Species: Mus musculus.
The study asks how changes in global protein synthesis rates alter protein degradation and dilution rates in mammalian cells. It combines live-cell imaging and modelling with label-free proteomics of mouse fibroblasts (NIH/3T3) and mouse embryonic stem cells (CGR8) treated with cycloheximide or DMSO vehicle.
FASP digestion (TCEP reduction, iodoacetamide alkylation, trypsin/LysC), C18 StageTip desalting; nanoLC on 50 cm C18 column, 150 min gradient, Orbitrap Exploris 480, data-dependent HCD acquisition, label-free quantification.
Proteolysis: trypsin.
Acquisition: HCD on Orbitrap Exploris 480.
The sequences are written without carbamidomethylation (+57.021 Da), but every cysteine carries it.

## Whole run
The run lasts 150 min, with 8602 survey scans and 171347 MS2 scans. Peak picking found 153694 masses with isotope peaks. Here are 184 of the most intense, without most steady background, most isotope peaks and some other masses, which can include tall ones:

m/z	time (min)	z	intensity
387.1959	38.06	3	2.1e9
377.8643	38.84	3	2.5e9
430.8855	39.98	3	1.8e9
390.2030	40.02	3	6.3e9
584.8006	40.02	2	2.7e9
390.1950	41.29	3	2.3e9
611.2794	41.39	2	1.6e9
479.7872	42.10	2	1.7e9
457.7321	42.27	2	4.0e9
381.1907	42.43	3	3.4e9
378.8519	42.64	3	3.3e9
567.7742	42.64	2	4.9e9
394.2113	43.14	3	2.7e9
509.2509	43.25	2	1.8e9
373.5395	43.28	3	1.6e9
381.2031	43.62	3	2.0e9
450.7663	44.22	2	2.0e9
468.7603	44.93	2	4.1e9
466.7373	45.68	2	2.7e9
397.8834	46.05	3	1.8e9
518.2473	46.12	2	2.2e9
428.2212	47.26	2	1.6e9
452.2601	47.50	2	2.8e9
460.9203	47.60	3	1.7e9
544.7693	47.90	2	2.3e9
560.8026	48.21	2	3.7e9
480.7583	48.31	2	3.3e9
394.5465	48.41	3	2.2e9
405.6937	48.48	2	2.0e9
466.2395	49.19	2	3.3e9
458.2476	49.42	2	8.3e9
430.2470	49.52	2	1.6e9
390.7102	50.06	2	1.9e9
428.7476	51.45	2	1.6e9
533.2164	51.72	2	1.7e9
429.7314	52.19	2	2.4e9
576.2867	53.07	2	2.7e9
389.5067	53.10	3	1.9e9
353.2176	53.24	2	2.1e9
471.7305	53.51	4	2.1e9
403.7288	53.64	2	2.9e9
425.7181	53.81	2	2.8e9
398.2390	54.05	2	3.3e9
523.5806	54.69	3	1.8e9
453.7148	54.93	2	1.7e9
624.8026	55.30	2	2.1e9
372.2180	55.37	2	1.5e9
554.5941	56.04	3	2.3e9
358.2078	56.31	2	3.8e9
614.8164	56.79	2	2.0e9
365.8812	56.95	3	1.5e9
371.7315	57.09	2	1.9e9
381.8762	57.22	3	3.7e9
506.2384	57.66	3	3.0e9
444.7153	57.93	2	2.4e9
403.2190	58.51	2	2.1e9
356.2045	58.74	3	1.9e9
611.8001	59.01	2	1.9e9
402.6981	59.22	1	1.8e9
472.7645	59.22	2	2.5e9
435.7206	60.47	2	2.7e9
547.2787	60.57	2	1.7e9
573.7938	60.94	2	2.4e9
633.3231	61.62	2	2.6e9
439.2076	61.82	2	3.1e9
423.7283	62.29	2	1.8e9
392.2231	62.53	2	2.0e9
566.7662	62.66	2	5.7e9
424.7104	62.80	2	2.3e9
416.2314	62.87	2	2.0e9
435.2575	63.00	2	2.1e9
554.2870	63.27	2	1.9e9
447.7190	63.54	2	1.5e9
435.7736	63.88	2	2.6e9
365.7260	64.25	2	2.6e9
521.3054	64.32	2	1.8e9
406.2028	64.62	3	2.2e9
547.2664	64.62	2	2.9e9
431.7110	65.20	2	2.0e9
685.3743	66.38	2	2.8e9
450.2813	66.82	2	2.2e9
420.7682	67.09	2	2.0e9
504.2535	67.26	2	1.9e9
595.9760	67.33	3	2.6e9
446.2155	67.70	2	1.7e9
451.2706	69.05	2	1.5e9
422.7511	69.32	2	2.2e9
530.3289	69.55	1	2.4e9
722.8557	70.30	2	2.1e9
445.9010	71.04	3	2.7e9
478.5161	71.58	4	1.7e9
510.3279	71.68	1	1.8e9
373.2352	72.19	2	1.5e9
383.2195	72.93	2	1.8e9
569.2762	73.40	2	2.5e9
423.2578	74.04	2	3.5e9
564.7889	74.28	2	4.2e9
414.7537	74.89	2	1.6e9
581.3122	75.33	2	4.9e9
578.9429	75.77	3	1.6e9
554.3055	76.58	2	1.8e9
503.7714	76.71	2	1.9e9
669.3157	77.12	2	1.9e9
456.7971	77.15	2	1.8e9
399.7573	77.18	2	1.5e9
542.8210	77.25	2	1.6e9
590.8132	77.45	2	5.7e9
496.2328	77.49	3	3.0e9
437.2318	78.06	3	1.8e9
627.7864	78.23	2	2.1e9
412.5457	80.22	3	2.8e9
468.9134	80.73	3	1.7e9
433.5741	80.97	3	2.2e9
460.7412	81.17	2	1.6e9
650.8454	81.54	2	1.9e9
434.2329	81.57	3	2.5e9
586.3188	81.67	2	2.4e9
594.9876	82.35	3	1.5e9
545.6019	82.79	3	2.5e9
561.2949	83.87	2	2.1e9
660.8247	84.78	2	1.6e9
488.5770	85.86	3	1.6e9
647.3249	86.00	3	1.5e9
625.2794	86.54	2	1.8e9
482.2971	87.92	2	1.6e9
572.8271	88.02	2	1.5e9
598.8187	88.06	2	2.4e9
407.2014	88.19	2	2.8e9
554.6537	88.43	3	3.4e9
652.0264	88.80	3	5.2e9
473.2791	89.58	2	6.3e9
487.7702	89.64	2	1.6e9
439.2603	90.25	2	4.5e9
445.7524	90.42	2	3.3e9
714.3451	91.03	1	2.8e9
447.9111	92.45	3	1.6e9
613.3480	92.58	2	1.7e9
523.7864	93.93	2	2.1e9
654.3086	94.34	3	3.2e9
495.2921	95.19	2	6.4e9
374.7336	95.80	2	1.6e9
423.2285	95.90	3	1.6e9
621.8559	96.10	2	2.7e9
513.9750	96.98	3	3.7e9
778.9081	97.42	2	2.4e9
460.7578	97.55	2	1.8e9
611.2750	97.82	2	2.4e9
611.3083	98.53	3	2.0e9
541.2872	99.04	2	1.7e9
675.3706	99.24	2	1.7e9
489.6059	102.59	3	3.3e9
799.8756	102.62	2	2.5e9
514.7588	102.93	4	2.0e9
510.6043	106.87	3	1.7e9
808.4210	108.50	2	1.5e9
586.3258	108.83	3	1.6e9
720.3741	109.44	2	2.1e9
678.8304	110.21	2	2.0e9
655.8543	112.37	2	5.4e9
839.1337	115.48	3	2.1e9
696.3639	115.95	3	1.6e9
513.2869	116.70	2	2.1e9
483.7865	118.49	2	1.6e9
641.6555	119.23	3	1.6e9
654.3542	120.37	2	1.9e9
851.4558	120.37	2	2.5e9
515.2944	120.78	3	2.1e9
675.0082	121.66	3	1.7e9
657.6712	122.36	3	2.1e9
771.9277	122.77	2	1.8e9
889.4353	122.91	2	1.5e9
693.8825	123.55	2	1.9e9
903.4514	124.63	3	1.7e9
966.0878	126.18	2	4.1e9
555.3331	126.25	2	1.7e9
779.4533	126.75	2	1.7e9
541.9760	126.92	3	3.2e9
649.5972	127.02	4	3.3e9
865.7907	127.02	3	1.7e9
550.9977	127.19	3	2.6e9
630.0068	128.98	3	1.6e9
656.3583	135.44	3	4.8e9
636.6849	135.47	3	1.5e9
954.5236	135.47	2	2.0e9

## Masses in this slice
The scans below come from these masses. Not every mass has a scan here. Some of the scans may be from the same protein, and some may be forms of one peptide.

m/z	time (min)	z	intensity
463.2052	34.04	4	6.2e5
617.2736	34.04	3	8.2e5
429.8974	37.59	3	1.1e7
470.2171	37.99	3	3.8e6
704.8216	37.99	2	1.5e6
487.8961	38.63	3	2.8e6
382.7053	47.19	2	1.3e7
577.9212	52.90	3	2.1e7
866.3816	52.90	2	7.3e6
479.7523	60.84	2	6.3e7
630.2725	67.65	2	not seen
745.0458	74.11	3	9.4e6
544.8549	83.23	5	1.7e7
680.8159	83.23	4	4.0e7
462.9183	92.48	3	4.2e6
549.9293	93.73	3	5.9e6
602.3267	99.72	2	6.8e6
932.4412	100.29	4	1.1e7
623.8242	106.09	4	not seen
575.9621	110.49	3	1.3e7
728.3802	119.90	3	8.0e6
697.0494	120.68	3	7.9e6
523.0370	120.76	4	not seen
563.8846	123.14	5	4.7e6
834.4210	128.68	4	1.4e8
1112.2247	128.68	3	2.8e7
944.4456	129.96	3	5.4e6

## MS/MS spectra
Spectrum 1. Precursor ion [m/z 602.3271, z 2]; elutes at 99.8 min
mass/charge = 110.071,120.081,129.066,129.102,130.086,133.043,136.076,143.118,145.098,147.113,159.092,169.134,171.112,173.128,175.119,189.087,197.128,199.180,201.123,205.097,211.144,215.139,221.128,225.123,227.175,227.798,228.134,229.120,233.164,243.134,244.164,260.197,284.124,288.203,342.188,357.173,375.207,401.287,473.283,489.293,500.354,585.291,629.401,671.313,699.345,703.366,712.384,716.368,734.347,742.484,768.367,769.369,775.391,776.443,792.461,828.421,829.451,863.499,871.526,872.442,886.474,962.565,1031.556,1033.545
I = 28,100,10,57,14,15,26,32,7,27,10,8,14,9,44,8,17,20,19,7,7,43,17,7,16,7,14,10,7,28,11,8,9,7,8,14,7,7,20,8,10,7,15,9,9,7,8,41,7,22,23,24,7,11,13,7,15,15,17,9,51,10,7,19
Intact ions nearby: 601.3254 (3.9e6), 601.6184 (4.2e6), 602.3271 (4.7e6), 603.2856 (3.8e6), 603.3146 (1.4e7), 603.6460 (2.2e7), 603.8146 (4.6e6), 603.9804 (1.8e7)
Hits:
  GLFGLNEGQLR (prob. 0.99)
Fragment annotation:
mz,ion
120.081,immonium F
143.118,a2
171.112,b2
175.119,y1
288.203,y2
375.207,b4
473.283,y4
699.345,y6-NH3
716.368,y6
829.451,y7
886.474,y8
1033.545,y9
Looks chimeric with: SSCELEVLLR (2+), giving y3 401.287, y4 500.354, y5 629.401, y6 742.484, y7 871.526, y8 1031.556

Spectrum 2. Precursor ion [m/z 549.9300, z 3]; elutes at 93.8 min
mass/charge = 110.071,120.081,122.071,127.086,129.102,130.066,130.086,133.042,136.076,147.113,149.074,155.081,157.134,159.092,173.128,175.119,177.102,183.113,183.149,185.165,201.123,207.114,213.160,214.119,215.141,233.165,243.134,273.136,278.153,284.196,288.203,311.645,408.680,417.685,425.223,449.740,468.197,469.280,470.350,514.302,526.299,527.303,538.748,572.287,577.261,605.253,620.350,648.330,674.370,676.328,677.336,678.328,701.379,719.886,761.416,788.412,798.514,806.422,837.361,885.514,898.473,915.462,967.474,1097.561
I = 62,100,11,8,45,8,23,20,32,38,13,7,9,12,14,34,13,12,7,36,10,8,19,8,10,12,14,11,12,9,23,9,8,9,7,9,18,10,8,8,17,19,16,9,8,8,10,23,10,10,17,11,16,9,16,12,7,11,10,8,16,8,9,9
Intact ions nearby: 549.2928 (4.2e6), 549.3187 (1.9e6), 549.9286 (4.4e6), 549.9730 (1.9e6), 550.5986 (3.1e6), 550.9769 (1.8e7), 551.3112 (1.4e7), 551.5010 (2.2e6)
Hits: not identified

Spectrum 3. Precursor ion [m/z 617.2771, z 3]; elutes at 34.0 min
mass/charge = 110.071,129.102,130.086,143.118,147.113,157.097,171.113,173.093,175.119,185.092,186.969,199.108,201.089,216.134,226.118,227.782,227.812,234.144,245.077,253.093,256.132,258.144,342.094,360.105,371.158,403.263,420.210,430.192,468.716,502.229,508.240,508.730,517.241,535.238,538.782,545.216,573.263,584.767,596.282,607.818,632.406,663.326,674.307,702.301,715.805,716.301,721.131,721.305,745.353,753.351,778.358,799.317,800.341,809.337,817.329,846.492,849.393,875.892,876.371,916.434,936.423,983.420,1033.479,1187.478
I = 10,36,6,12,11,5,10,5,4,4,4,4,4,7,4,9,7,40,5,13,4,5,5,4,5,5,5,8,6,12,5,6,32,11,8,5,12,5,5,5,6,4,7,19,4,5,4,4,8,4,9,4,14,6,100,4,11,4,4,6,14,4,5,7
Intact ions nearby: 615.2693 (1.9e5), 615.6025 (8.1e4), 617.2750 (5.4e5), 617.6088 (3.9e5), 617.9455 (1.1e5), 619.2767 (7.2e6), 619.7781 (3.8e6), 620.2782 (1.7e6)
Hits:
  SREEAEDPSADKDADSK (prob. 0.90)
Fragment annotation:
mz,ion
129.102,y1-H2O
130.086,y1-NH3
147.113,y1
157.097,int. PS-CO
185.092,int. PS
216.134,y2-H2O
234.144,y2
245.077,int. ED
371.158,int. DPSA
420.210,y4
430.192,int. ADKD
468.716,y9(2+)
502.229,b4
508.240,y10-H2O(2+)
508.730,y10-NH3(2+)
517.241,y10(2+)
535.238,y5
573.263,b5
663.326,y6
674.307,a6
702.301,b6
715.805,b13(2+)
716.301,b13(2+) isotope
778.358,y7
799.317,b7-H2O
817.329,b7
849.393,y8
936.423,y9
983.420,b9-H2O
1033.479,y10
1187.478,b11

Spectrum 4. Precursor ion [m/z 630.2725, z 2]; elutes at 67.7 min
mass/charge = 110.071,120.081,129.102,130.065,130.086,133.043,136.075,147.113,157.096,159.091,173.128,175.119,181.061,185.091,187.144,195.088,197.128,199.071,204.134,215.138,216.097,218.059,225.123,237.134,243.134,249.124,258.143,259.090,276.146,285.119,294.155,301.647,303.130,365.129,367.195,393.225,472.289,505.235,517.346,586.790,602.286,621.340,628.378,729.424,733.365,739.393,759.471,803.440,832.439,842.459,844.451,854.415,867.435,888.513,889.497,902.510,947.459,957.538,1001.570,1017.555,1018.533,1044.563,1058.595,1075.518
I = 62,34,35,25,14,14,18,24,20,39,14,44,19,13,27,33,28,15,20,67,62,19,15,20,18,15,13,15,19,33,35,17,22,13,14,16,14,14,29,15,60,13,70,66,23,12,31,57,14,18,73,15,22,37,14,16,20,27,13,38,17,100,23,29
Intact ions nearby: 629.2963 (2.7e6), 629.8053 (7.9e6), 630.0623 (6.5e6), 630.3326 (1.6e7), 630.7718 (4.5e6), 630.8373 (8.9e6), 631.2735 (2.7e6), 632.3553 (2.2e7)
Hits:
  CGFQDDVAYGK (prob. 0.90)
Fragment annotation:
mz,ion
120.081,immonium F
129.102,y1-H2O
130.086,y1-NH3
133.043,a1
136.075,immonium Y
147.113,y1
204.134,y2
218.059,b2
365.129,b3
367.195,y3
Looks chimeric with: SQSIDTPGVISR (2+), giving y1 175.119, b2 216.097, b3 303.130, y6 628.378, y7 729.424, y8 844.451, y9 957.538, y10 1044.563

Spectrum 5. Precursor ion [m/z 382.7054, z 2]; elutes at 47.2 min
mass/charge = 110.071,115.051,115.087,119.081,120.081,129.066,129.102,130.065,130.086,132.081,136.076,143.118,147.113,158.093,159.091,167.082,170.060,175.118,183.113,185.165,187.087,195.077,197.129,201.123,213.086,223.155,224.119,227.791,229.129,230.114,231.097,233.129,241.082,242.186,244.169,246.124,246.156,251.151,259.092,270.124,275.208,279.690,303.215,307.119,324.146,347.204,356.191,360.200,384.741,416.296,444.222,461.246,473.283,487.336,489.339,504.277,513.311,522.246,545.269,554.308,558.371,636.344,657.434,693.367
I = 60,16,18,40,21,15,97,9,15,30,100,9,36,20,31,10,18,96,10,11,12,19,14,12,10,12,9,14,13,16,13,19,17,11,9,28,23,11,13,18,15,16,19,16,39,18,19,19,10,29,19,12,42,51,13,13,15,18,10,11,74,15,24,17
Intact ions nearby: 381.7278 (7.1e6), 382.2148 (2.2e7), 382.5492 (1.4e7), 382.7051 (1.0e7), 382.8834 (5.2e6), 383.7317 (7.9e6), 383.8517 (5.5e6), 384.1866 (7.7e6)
Hits:
  AGYLNAR (prob. 0.99)
Fragment annotation:
mz,ion
129.066,b2
136.076,immonium Y
158.093,y1-NH3
175.118,y1
229.129,y2-NH3
246.156,y2
360.200,y3
473.283,y4
636.344,y5
693.367,y6

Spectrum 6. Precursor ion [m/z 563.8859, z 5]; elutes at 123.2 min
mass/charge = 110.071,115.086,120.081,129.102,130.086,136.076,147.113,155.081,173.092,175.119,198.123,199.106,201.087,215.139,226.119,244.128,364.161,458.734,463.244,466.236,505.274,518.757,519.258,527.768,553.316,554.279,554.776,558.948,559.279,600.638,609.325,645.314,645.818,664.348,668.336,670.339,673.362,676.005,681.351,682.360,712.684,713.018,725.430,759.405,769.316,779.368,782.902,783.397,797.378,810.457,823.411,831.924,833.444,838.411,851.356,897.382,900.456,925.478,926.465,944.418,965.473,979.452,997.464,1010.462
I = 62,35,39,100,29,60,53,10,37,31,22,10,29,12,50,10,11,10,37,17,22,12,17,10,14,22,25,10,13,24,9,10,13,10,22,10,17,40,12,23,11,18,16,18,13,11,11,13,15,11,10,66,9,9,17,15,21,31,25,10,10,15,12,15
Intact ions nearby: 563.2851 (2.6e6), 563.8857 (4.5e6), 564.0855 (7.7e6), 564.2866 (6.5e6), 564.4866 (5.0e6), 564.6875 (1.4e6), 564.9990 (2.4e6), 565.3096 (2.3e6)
Hits:
  SFHSFYQLLQGGSEQMLHSLHLQK (prob. 0.90)
Fragment annotation:
mz,ion
110.071,immonium H
120.081,immonium F
129.102,y1-H2O
130.086,y1-NH3
136.076,immonium Y
147.113,y1
609.325,y10-NH3(2+)
645.818,b11-H2O(2+)
673.362,y11-H2O(2+)
682.360,y11(2+)
725.430,y6
769.316,b6
782.902,y14(2+)
783.397,y14(2+) isotope
838.411,y15-NH3(2+)
897.382,b7
1010.462,b8

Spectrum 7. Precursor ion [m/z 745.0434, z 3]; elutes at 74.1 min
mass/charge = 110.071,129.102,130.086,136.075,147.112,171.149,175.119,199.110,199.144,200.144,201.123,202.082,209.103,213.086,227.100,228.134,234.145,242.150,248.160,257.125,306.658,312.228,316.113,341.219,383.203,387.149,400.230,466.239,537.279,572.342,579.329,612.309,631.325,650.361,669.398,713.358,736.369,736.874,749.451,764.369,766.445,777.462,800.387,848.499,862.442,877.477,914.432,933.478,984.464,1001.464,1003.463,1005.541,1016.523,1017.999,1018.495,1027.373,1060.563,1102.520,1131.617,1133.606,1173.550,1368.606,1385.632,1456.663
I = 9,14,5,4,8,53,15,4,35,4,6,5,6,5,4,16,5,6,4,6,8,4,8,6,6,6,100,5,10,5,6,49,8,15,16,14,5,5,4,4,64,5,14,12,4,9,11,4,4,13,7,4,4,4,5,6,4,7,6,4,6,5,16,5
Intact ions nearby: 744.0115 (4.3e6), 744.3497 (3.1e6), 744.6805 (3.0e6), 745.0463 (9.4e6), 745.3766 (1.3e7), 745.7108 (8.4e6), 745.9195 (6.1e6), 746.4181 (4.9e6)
Hits:
  VVLSLQHAPDATSNSTPDPQR (prob. 0.99)
Fragment annotation:
mz,ion
110.071,immonium H
171.149,a2
175.119,y1
199.110,int. TP
199.144,b2
201.123,int. LS
202.082,int. SN
209.103,int. HA
213.086,int. PD
242.150,int. LQ
306.658,y5(2+)
312.228,b3
383.203,y3-NH3
400.230,y3
466.239,int. SLQH
612.309,y5
713.358,y6
777.462,b7
800.387,y7
848.499,b8
914.432,y8
1001.464,y9
1017.999,y19(2+)
1018.495,y19(2+) isotope
1102.520,y10
1131.617,b11
1173.550,y11
1368.606,y13-NH3
1385.632,y13
1456.663,y14

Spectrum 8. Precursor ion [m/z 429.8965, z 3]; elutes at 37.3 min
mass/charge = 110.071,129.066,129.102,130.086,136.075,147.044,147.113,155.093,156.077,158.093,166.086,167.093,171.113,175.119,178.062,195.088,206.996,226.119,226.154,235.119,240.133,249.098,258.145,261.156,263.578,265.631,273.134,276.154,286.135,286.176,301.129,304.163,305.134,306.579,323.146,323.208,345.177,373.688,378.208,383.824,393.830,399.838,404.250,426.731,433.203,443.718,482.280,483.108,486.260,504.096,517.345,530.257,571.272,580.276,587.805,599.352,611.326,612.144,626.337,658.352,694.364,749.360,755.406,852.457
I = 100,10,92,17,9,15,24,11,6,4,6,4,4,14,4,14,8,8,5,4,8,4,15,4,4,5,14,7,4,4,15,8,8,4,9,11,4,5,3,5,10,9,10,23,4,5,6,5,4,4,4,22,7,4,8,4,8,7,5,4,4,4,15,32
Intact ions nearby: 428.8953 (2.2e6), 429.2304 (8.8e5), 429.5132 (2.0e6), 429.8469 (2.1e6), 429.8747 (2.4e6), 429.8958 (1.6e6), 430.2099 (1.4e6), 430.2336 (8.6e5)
Hits:
  LGQHPPKPEER (prob. 0.99)
Fragment annotation:
mz,ion
110.071,immonium H
158.093,y1-NH3
171.113,b2
175.119,y1
258.145,b5-H2O(2+)
265.631,y4(2+)
304.163,y2
323.146,int. GQH
323.208,int. PPK
378.208,y6(2+)
426.731,y7(2+)
433.203,y3
486.260,y8-H2O(2+)
530.257,y4
587.805,y10(2+)
658.352,y5
755.406,y6
852.457,y7

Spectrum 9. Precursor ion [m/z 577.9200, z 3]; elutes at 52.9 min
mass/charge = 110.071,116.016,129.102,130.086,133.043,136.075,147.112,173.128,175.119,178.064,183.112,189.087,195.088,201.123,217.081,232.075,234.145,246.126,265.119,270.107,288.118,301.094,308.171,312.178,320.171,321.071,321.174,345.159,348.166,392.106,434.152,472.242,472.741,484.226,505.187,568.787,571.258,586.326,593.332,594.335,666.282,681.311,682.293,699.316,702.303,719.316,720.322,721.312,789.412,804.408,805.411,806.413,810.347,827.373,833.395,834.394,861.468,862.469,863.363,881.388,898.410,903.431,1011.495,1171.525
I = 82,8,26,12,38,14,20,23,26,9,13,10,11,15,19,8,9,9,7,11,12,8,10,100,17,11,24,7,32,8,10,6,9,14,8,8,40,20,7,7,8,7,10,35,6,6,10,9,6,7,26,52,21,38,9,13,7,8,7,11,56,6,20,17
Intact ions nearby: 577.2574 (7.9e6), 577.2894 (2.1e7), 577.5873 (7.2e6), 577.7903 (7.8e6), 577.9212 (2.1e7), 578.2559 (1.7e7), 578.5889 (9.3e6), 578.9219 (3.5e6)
Hits:
  ISEACCLAQQSGDHR (prob. 0.99)
Fragment annotation:
mz,ion
110.071,immonium H
133.043,immonium C(cam)
173.128,a2
175.119,y1
183.112,b2-H2O
189.087,int. SE-CO
201.123,b2
217.081,int. SE
232.075,int. AC
270.107,int. SEA-H2O
288.118,int. SEA
312.178,y2
321.071,int. CC
345.159,int. CLA
392.106,int. ACC
434.152,int. CCL
484.226,y4
505.187,int. ACCL
571.258,y5
666.282,y11(2+)
681.311,y6-H2O
682.293,y6-NH3
699.316,y6
810.347,y7-NH3
827.373,y7
881.388,y8-NH3
898.410,y8
1011.495,y9
1171.525,y10

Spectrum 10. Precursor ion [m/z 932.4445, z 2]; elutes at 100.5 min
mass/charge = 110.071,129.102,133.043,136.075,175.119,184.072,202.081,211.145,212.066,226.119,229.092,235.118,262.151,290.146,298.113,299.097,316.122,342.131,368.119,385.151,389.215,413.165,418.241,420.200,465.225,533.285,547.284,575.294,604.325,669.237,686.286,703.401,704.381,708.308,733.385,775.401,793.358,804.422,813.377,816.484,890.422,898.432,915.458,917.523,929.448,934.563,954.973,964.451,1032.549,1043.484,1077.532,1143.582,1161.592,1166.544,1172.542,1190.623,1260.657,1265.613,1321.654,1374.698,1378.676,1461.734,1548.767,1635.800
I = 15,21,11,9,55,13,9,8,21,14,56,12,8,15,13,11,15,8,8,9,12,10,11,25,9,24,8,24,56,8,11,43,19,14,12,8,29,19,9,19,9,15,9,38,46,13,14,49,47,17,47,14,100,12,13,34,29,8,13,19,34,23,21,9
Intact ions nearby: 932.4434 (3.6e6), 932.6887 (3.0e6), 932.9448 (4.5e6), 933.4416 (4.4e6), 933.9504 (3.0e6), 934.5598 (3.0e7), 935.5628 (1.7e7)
Hits:
  NNSSSNVEDTIVALNMR (prob. 0.99)
Fragment annotation:
mz,ion
175.119,y1
184.072,int. NS-H2O
202.081,int. NS
212.066,b2-NH3
229.092,b2
298.113,b3-H2O
299.097,b3-NH3
316.122,b3
385.151,b4-H2O
420.200,y3
533.285,y4
604.325,y5
816.484,y7
917.523,y8
1032.549,y9
1143.582,y10-H2O
1161.592,y10
1260.657,y11
1374.698,y12
1461.734,y13
1548.767,y14
1635.800,y15
Looks chimeric with: GLPHNQDFPAHENQPLLLTSGCQENPQEWVDR (4+), giving y2 290.146, y3 389.215, y4 575.294, y7 929.448, y8 1043.484

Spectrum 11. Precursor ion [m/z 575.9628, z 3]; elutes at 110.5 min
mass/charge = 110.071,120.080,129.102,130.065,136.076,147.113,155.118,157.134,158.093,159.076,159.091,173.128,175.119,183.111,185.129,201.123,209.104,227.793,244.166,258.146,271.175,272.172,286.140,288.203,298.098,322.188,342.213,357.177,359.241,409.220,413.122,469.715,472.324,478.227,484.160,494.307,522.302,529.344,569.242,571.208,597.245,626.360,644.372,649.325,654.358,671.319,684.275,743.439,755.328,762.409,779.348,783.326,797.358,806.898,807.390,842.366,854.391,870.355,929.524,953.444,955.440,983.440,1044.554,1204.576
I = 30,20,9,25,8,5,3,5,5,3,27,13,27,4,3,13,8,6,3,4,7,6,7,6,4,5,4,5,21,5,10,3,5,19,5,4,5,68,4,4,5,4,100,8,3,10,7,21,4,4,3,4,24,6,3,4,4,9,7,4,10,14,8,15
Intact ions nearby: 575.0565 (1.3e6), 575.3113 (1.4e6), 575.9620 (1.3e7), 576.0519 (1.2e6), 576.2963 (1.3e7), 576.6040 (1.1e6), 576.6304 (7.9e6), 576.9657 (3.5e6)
Hits:
  LSLAHCDWVDGLALR (prob. 0.99)
Fragment annotation:
mz,ion
110.071,immonium H
157.134,int. LA-CO
158.093,y1-NH3
159.091,immonium W
173.128,a2
175.119,y1
183.111,b2-H2O
185.129,int. LA
201.123,b2
209.104,int. AH
271.175,y2-NH3
286.140,int. DGL
288.203,y2
298.098,int. HC
322.188,int. LAH
342.213,y3-NH3
357.177,int. DGLA
359.241,y3
409.220,int. SLAH
413.122,int. HCD
472.324,y4
484.160,int. AHCD
494.307,a5
522.302,b5
529.344,y5
626.360,y6-H2O
644.372,y6
671.319,y11(2+)
743.439,y7
779.348,b7-H2O
797.358,b7
806.898,y14(2+)
929.524,y8
955.440,a8
983.440,b8
1044.554,y9
1204.576,y10

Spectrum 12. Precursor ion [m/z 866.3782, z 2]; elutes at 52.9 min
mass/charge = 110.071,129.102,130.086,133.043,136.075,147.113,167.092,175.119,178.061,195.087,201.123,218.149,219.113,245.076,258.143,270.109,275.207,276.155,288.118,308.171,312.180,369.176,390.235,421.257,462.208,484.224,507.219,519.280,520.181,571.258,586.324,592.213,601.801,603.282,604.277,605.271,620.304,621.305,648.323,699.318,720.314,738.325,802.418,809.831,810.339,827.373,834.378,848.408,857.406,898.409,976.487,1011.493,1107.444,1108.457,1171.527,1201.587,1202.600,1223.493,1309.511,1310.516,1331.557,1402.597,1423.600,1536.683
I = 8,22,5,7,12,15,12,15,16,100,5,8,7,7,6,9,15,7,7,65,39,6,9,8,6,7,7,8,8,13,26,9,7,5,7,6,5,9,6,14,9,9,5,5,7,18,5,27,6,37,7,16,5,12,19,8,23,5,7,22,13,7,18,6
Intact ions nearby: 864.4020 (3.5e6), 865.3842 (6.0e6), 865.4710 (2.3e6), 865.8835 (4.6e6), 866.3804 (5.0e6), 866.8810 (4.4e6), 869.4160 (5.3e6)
The same neutral mass as scan 9, in a different charge state and at about the same time. Shared peaks include scan 9's y2, y4, y5, y6, y7, y8, y9 and y10.
Hits:
  ISEACCLAQQSGDHR (prob. 0.99)
Fragment annotation:
mz,ion
110.071,immonium H
133.043,immonium C(cam)
175.119,y1
201.123,b2
270.109,int. SEA-H2O
288.118,int. SEA
312.180,y2
484.224,y4
571.258,y5
699.318,y6
809.831,y14(2+)
810.339,y7-NH3
827.373,y7
898.409,y8
1011.493,y9
1171.527,y10
1331.557,y11
1402.597,y12

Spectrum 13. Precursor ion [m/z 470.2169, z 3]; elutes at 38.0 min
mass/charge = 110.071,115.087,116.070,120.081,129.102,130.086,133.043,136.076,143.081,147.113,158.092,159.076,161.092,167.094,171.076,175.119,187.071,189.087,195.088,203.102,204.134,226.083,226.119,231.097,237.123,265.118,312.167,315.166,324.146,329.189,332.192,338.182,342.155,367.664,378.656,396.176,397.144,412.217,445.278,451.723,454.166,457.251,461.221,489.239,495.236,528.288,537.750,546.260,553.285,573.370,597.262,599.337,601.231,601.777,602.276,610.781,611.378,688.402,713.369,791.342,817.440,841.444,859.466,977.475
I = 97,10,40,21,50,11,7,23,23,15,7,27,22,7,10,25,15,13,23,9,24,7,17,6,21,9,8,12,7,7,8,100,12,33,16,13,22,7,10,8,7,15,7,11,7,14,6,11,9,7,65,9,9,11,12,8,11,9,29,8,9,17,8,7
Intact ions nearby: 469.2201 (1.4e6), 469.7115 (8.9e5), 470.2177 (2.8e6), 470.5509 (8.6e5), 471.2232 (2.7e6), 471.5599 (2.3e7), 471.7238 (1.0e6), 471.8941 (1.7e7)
Hits:
  STENCEDKLQGK (prob. 0.99)
Fragment annotation:
mz,ion
129.102,y1-H2O
130.086,y1-NH3
133.043,immonium C(cam)
147.113,y1
161.092,a2
171.076,b2-H2O
189.087,b2
204.134,y2
315.166,y3-NH3
332.192,y3
445.278,y4
489.239,y8(2+)
537.750,y9-NH3(2+)
546.260,y9(2+)
573.370,y5
601.777,y10-H2O(2+)
602.276,y10-H2O(2+) isotope
610.781,y10(2+)
688.402,y6
817.440,y7
977.475,y8

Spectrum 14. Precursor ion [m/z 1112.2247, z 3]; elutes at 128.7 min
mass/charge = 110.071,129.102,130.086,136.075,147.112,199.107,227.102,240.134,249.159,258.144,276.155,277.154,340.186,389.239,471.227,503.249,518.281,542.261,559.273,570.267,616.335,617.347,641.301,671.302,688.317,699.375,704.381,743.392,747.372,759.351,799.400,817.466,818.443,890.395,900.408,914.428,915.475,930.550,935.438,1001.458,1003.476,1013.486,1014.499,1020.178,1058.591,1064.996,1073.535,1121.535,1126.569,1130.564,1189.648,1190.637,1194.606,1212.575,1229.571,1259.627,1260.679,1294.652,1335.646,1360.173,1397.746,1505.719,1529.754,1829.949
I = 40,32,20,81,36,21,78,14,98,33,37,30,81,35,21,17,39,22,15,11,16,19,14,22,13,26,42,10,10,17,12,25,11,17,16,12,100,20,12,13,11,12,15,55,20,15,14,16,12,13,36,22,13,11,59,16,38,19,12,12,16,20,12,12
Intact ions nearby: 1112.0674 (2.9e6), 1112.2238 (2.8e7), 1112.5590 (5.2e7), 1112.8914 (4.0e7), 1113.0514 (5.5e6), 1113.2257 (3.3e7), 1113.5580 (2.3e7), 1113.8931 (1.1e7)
Hits:
  YLPELMAEKDSLDPSFTHAMQLLSVEIEK (prob. 0.99)
Fragment annotation:
mz,ion
110.071,immonium H
129.102,y1-H2O
130.086,y1-NH3
136.075,immonium Y
147.112,y1
199.107,int. PE-CO
227.102,int. PE
249.159,a2
258.144,y2-H2O
276.155,y2
277.154,b2
340.186,int. LPE
389.239,y3
471.227,int. PELM
503.249,b4
518.281,y4
542.261,int. PELMA
570.267,int. PSFTH
616.335,b5
617.347,y5
641.301,int. PSFTHA
671.302,int. PELMAE
699.375,y12(2+)
704.381,y6
747.372,b6
817.466,y7
915.475,y16(2+)
930.550,y8
1020.178,y27(3+)
1064.996,b19-NH3(2+)
1130.564,y20(2+)
1189.648,y10
1194.606,y21(2+)
1260.679,y11
1294.652,y23(2+)
1360.173,y24(2+)
1397.746,y12
1505.719,b13
1529.754,y27(2+)
1829.949,y16

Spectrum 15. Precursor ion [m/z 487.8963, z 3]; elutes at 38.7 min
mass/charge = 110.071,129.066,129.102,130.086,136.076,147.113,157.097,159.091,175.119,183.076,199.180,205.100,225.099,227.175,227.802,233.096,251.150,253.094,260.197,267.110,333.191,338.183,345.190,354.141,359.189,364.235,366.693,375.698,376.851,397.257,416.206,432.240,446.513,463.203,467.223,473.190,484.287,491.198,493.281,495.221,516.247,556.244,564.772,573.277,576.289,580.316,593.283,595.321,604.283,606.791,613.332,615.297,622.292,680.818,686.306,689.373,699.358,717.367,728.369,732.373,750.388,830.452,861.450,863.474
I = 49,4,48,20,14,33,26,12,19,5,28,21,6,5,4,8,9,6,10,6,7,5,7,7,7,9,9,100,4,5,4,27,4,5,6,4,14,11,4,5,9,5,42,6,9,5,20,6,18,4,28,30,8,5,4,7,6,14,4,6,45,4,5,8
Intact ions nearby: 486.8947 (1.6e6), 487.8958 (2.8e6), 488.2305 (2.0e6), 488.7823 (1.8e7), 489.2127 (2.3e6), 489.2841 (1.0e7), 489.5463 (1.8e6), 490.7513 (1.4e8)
Hits:
  TMTPAEREENQR (prob. 0.99)
Fragment annotation:
mz,ion
175.119,y1
205.100,a2
233.096,b2
376.851,y9(3+)
416.206,y6(2+)
516.247,y8(2+)
564.772,y9(2+)
615.297,y10(2+)
680.818,y11(2+)
Looks chimeric with: LLHESHLK (2+), giving y1 147.113, b2 227.175, y2 260.197, b3 364.235, y3 397.257, y4 484.287, b4 493.281, y5 613.332, b6 717.367, y6 750.388, b7 830.452, y7 863.474

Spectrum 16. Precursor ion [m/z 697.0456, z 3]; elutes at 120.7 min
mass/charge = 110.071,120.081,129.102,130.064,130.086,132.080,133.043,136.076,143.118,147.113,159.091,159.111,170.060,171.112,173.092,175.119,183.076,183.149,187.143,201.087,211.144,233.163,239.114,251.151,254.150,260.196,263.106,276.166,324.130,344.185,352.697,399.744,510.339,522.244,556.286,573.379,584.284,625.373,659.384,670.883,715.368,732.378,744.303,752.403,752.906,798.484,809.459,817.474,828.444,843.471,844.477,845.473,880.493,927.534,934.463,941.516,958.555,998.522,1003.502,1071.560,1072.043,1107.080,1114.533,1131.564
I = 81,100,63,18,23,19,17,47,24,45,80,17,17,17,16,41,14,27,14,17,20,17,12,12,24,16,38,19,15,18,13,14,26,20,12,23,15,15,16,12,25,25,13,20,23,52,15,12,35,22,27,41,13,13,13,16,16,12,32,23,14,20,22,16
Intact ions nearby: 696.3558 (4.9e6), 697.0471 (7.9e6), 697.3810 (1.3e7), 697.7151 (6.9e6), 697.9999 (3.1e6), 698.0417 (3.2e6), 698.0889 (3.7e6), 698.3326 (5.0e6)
Hits:
  WPTHPLLIQCFADHILK (prob. 0.90)
Fragment annotation:
mz,ion
110.071,immonium H
120.081,immonium F
129.102,y1-H2O
130.086,y1-NH3
133.043,immonium C(cam)
147.113,y1
159.091,immonium W
187.143,y3(2+)
260.196,y2
324.130,int. ADH
510.339,y4
522.244,b4
625.373,y5
659.384,int. PTHPLL
732.378,b6
817.474,a7
843.471,y7
845.473,b7
958.555,b8
1003.502,y8
1114.533,y9-NH3
1131.564,y9

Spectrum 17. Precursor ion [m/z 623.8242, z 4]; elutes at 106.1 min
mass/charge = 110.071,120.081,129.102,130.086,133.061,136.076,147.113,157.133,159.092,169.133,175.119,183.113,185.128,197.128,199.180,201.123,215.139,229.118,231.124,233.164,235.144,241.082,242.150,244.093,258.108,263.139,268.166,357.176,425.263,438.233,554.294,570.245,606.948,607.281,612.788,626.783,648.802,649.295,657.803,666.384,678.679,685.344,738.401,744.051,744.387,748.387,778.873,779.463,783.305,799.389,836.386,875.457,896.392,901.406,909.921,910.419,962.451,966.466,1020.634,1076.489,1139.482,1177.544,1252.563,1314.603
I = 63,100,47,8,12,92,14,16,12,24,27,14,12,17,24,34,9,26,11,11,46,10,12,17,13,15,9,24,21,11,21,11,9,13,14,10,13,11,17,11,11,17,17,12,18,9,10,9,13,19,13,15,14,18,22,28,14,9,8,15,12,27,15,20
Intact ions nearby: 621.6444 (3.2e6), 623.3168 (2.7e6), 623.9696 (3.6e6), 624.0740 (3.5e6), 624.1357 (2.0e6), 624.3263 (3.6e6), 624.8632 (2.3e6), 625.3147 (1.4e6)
Hits:
  YVPVSCEKEVEALLHLAHQNR (prob. 0.90)
Fragment annotation:
mz,ion
110.071,immonium H
136.076,immonium Y
175.119,y1
235.144,a2
263.139,b2
438.233,y7(2+)
678.679,y17(3+)
738.401,y6
744.051,y19(3+)
744.387,y19(3+) isotope
875.457,y7

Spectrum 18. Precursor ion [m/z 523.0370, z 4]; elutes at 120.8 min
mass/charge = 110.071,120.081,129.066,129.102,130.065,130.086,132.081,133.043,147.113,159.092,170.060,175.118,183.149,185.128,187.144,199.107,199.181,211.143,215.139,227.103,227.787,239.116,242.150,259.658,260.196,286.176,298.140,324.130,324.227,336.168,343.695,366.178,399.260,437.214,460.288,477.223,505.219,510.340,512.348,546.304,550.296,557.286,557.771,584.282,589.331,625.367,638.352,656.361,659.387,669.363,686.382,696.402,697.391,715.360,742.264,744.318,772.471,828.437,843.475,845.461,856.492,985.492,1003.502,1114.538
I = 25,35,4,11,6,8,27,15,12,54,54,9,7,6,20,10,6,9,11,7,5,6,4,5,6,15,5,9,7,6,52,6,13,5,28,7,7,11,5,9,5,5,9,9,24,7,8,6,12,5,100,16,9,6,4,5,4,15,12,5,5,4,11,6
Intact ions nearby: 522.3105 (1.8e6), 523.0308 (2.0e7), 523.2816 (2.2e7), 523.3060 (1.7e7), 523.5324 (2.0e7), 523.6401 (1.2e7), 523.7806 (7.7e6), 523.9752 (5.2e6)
Same neutral mass as scan 16, in a different charge state and at about the same time. Shared peaks include that scan's b7, y1, y2, y3(2+), y4, y5, y7 and y8.
Hits:
  WPTHPLLIQCFADHILK (prob. 0.90)
Fragment annotation:
mz,ion
110.071,immonium H
120.081,immonium F
129.102,y1-H2O
130.086,y1-NH3
133.043,immonium C(cam)
147.113,y1
159.092,immonium W
187.144,y3(2+)
260.196,y2
324.130,int. ADH
324.227,int. PLL
336.168,int. PTH
366.178,int. DHI
437.214,int. ADHI
510.340,y4
546.304,int. PTHPL
557.771,y9-NH3(2+)
625.367,y5
659.387,int. PTHPLL
696.402,y6
843.475,y7
845.461,b7
985.492,y8-H2O
1003.502,y8
1114.538,y9-NH3

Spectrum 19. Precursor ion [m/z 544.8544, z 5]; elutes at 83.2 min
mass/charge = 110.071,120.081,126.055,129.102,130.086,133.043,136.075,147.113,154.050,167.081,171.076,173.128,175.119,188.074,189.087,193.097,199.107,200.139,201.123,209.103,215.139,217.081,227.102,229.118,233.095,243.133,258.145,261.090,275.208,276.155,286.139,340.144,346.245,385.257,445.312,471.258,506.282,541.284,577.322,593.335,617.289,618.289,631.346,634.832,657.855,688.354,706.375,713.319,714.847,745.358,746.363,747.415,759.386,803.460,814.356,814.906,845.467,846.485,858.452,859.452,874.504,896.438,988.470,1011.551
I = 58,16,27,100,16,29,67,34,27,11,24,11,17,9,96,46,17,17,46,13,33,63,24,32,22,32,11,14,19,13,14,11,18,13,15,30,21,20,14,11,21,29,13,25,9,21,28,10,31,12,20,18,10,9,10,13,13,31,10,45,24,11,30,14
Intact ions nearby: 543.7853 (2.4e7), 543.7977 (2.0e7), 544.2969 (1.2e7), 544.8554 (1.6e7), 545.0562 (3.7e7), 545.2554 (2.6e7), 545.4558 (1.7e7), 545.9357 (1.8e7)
Hits:
  SEMEMAHLYSLCDAAHAQTEVAKK (prob. 0.99)
Fragment annotation:
mz,ion
110.071,immonium H
129.102,y1-H2O
130.086,y1-NH3
133.043,immonium C(cam)
136.075,immonium Y
147.113,y1
189.087,a2
217.081,b2
275.208,y2
340.144,int. MAH
346.245,y3
445.312,y4
506.282,y9(2+)
577.322,y11(2+)
634.832,y12(2+)
714.847,y13(2+)
803.460,y7
814.906,y15(2+)
874.504,y8
896.438,y16(2+)
1011.551,y9
Looks chimeric with: LGDVYVNDAFGTAHR (3+), giving y1 175.119, b3 286.139, y5 541.284, y6 688.354, y7 759.386

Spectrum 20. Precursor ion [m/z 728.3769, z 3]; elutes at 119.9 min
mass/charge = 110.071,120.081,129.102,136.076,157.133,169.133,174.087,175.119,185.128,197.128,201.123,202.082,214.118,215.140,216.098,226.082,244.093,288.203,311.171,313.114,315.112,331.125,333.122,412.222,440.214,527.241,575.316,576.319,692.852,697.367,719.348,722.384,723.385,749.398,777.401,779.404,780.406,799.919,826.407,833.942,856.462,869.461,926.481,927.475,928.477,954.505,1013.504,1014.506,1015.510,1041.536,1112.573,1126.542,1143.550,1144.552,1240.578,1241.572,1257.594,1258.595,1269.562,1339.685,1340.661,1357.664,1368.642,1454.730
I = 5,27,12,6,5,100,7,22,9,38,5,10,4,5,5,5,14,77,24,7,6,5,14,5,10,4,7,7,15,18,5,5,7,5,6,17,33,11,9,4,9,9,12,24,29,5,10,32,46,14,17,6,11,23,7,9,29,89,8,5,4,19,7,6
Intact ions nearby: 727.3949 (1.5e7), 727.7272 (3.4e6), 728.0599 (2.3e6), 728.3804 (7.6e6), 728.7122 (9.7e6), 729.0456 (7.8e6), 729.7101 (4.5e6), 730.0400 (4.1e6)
Hits:
  NSMIALVDNLASKEPYYVR (prob. 0.99)
Fragment annotation:
mz,ion
136.076,immonium Y
174.087,a2
175.119,y1
202.082,b2
315.112,b3-H2O
333.122,b3
697.367,y5
719.348,y12-NH3(2+)
777.401,y13(2+)
826.407,y6
833.942,y14(2+)
869.461,y15(2+)
954.505,y7
1041.536,y8
1112.573,y9
1454.730,y12

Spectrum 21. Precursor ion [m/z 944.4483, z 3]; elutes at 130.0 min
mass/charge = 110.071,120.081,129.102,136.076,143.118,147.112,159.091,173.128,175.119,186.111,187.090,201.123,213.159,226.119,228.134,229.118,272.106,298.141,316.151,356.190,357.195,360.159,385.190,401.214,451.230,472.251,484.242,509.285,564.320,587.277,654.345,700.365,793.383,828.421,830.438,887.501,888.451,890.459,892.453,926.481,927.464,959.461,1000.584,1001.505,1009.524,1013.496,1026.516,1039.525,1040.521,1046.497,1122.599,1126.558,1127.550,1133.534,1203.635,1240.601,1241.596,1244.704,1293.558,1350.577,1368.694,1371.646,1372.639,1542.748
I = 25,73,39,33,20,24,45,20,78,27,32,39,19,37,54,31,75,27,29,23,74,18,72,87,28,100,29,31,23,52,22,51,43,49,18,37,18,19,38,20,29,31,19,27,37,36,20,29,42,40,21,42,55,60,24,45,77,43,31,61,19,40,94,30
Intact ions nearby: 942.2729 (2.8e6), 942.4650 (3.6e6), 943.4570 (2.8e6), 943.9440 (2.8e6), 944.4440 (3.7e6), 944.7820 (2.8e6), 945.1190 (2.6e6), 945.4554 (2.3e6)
Hits:
  AGVQPGTIDGILMDLGCSSMQLDAPER (prob. 0.99)
Fragment annotation:
mz,ion
175.119,y1
228.134,b3
298.141,int. APE
356.190,b4
360.159,int. LMD
401.214,y3
472.251,y4
484.242,int. PGTID
587.277,y5
700.365,y6
828.421,y7
959.461,y8
1009.524,b11
1046.497,y9
1133.534,y10
1293.558,y11
1350.577,y12
1368.694,b14
1371.646,y26-H2O(2+)

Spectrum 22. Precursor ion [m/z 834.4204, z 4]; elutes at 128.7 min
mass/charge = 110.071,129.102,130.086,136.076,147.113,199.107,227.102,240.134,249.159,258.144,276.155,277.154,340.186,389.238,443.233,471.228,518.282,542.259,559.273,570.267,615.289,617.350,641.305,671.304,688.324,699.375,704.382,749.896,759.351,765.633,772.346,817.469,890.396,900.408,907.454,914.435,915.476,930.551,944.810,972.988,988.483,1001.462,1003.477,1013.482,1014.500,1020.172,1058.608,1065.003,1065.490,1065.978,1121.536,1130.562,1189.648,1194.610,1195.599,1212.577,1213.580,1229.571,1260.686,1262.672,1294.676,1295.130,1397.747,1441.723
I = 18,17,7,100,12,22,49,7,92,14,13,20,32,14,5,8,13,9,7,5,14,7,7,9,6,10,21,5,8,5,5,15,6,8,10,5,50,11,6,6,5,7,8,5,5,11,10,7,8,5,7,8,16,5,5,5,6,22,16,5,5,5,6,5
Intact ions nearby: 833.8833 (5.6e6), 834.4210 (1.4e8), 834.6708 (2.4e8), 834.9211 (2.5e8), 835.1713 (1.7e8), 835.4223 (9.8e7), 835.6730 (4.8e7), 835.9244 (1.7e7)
The same neutral mass as scan 14, at another charge and at about the same time. Recurring here: that scan's y10, y11, y12, y12(2+), y16(2+), y20(2+), y21(2+) and y27(3+).
Hits:
  YLPELMAEKDSLDPSFTHAMQLLSVEIEK (prob. 0.99)
Fragment annotation:
mz,ion
110.071,immonium H
129.102,y1-H2O
130.086,y1-NH3
136.076,immonium Y
147.113,y1
199.107,int. PE-CO
227.102,int. PE
249.159,a2
258.144,y2-H2O
276.155,y2
277.154,b2
340.186,int. LPE
389.238,y3
471.228,int. PELM
518.282,y4
570.267,int. PSFTH
617.350,y5
641.305,int. PSFTHA
671.304,int. PELMAE
699.375,y12(2+)
704.382,y6
749.896,y13(2+)
817.469,y7
915.476,y16(2+)
930.551,y8
944.810,y25(3+)
972.988,y17(2+)
1020.172,y27(3+)
1058.608,y9
1065.003,b19-NH3(2+)
1130.562,y20(2+)
1189.648,y10
1194.610,y21(2+)
1260.686,y11
1397.747,y12

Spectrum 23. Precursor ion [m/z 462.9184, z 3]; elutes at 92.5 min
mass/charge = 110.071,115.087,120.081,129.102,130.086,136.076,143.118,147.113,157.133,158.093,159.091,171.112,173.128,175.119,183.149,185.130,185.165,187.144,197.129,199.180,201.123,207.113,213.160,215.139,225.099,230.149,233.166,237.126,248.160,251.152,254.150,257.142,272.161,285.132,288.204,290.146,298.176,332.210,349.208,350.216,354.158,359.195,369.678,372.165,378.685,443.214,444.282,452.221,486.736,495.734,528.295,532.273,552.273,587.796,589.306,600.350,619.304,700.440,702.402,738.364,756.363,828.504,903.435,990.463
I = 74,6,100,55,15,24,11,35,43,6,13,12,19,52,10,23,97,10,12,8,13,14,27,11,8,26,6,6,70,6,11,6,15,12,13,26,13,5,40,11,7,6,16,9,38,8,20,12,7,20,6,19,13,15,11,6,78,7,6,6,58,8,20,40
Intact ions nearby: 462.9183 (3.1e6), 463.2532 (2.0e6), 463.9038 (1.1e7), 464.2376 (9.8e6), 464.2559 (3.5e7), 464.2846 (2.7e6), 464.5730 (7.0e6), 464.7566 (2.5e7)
Hits:
  LVALSFHSLEDR (prob. 0.99)
Fragment annotation:
mz,ion
110.071,immonium H
120.081,immonium F
143.118,int. VA-CO
157.133,int. AL-CO
158.093,y1-NH3
171.112,int. VA
173.128,int. LS-CO
175.119,y1
185.130,int. AL
185.165,a2
201.123,int. LS
213.160,b2
225.099,int. HS
254.150,int. ALS-H2O
257.142,int. FH-CO
272.161,int. ALS
285.132,int. FH
290.146,y2
354.158,int. SFH-H2O
369.678,y6-H2O(2+)
372.165,int. SFH
378.685,y6(2+)
443.214,y7-H2O(2+)
452.221,y7(2+)
495.734,y8(2+)
532.273,y4
552.273,y9(2+)
587.796,y10(2+)
619.304,y5
756.363,y6
903.435,y7
990.463,y8

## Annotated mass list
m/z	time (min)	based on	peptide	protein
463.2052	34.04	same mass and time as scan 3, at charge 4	SREEAEDPSADKDADSK	Bptf
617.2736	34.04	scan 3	SREEAEDPSADKDADSK	Bptf
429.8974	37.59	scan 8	LGQHPPKPEER	Bptf
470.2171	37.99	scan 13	STENCEDKLQGK	Bptf
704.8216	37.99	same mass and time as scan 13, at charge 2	STENCEDKLQGK	Bptf
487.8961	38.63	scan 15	TMTPAEREENQR	Bptf
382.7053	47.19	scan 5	AGYLNAR	Appl1
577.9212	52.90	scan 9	ISEACCLAQQSGDHR	a variant or close relative of Nup98
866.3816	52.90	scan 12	ISEACCLAQQSGDHR	a variant or close relative of Nup98
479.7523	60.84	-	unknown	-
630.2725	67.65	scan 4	CGFQDDVAYGK	Myo1d
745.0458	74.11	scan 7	VVLSLQHAPDATSNSTPDPQR	Nup98
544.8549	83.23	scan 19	SEMEMAHLYSLCDAAHAQTEVAKK	Tomm70
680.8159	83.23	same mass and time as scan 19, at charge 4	SEMEMAHLYSLCDAAHAQTEVAKK	Tomm70
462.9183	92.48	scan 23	LVALSFHSLEDR	Mettl15
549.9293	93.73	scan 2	unknown	-
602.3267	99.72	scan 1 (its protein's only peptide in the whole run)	GLFGLNEGQLR	Zc3hav1l (rests on one peptide)
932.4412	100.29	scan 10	NNSSSNVEDTIVALNMR	Nup98
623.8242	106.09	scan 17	YVPVSCEKEVEALLHLAHQNR	Kifc1
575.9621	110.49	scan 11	LSLAHCDWVDGLALR	Fbxl15
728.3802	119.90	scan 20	NSMIALVDNLASKEPYYVR	Myo1d
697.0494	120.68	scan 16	WPTHPLLIQCFADHILK	Fech
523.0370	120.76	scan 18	WPTHPLLIQCFADHILK	Fech
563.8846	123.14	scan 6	SFHSFYQLLQGGSEQMLHSLHLQK	Myo1d
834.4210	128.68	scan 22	YLPELMAEKDSLDPSFTHAMQLLSVEIEK	Khdrbs1
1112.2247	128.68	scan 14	YLPELMAEKDSLDPSFTHAMQLLSVEIEK	Khdrbs1
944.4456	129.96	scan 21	AGVQPGTIDGILMDLGCSSMQLDAPER	Mettl15

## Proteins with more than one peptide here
- Scans 3, 8, 13 and 15: 4 peptides of Bromodomain PHD finger transcription factor (Bptf, A2A654). These scans cover residues 607-623, 1468-1479, 1488-1498 and 2669-2680 of its 3036 residues.
- Scans 4, 6 and 20: 3 peptides of Unconventional myosin-Id (Myo1d, Q5SYD0). These scans cover residues 200-223, 570-588 and 666-676 of its 1006 residues.
- Scans 7, 9, 10 and 12: 3 peptides of Nuclear pore complex protein Nup98-Nup96 (Nup98, Q6PFD9) or of its close relatives.
- Scans 21 and 23: 2 peptides of 12S rRNA N(4)-cytidine methyltransferase METTL15 (Mettl15, Q9DCL4). These scans cover residues 156-182 and 316-327 of its 406 residues.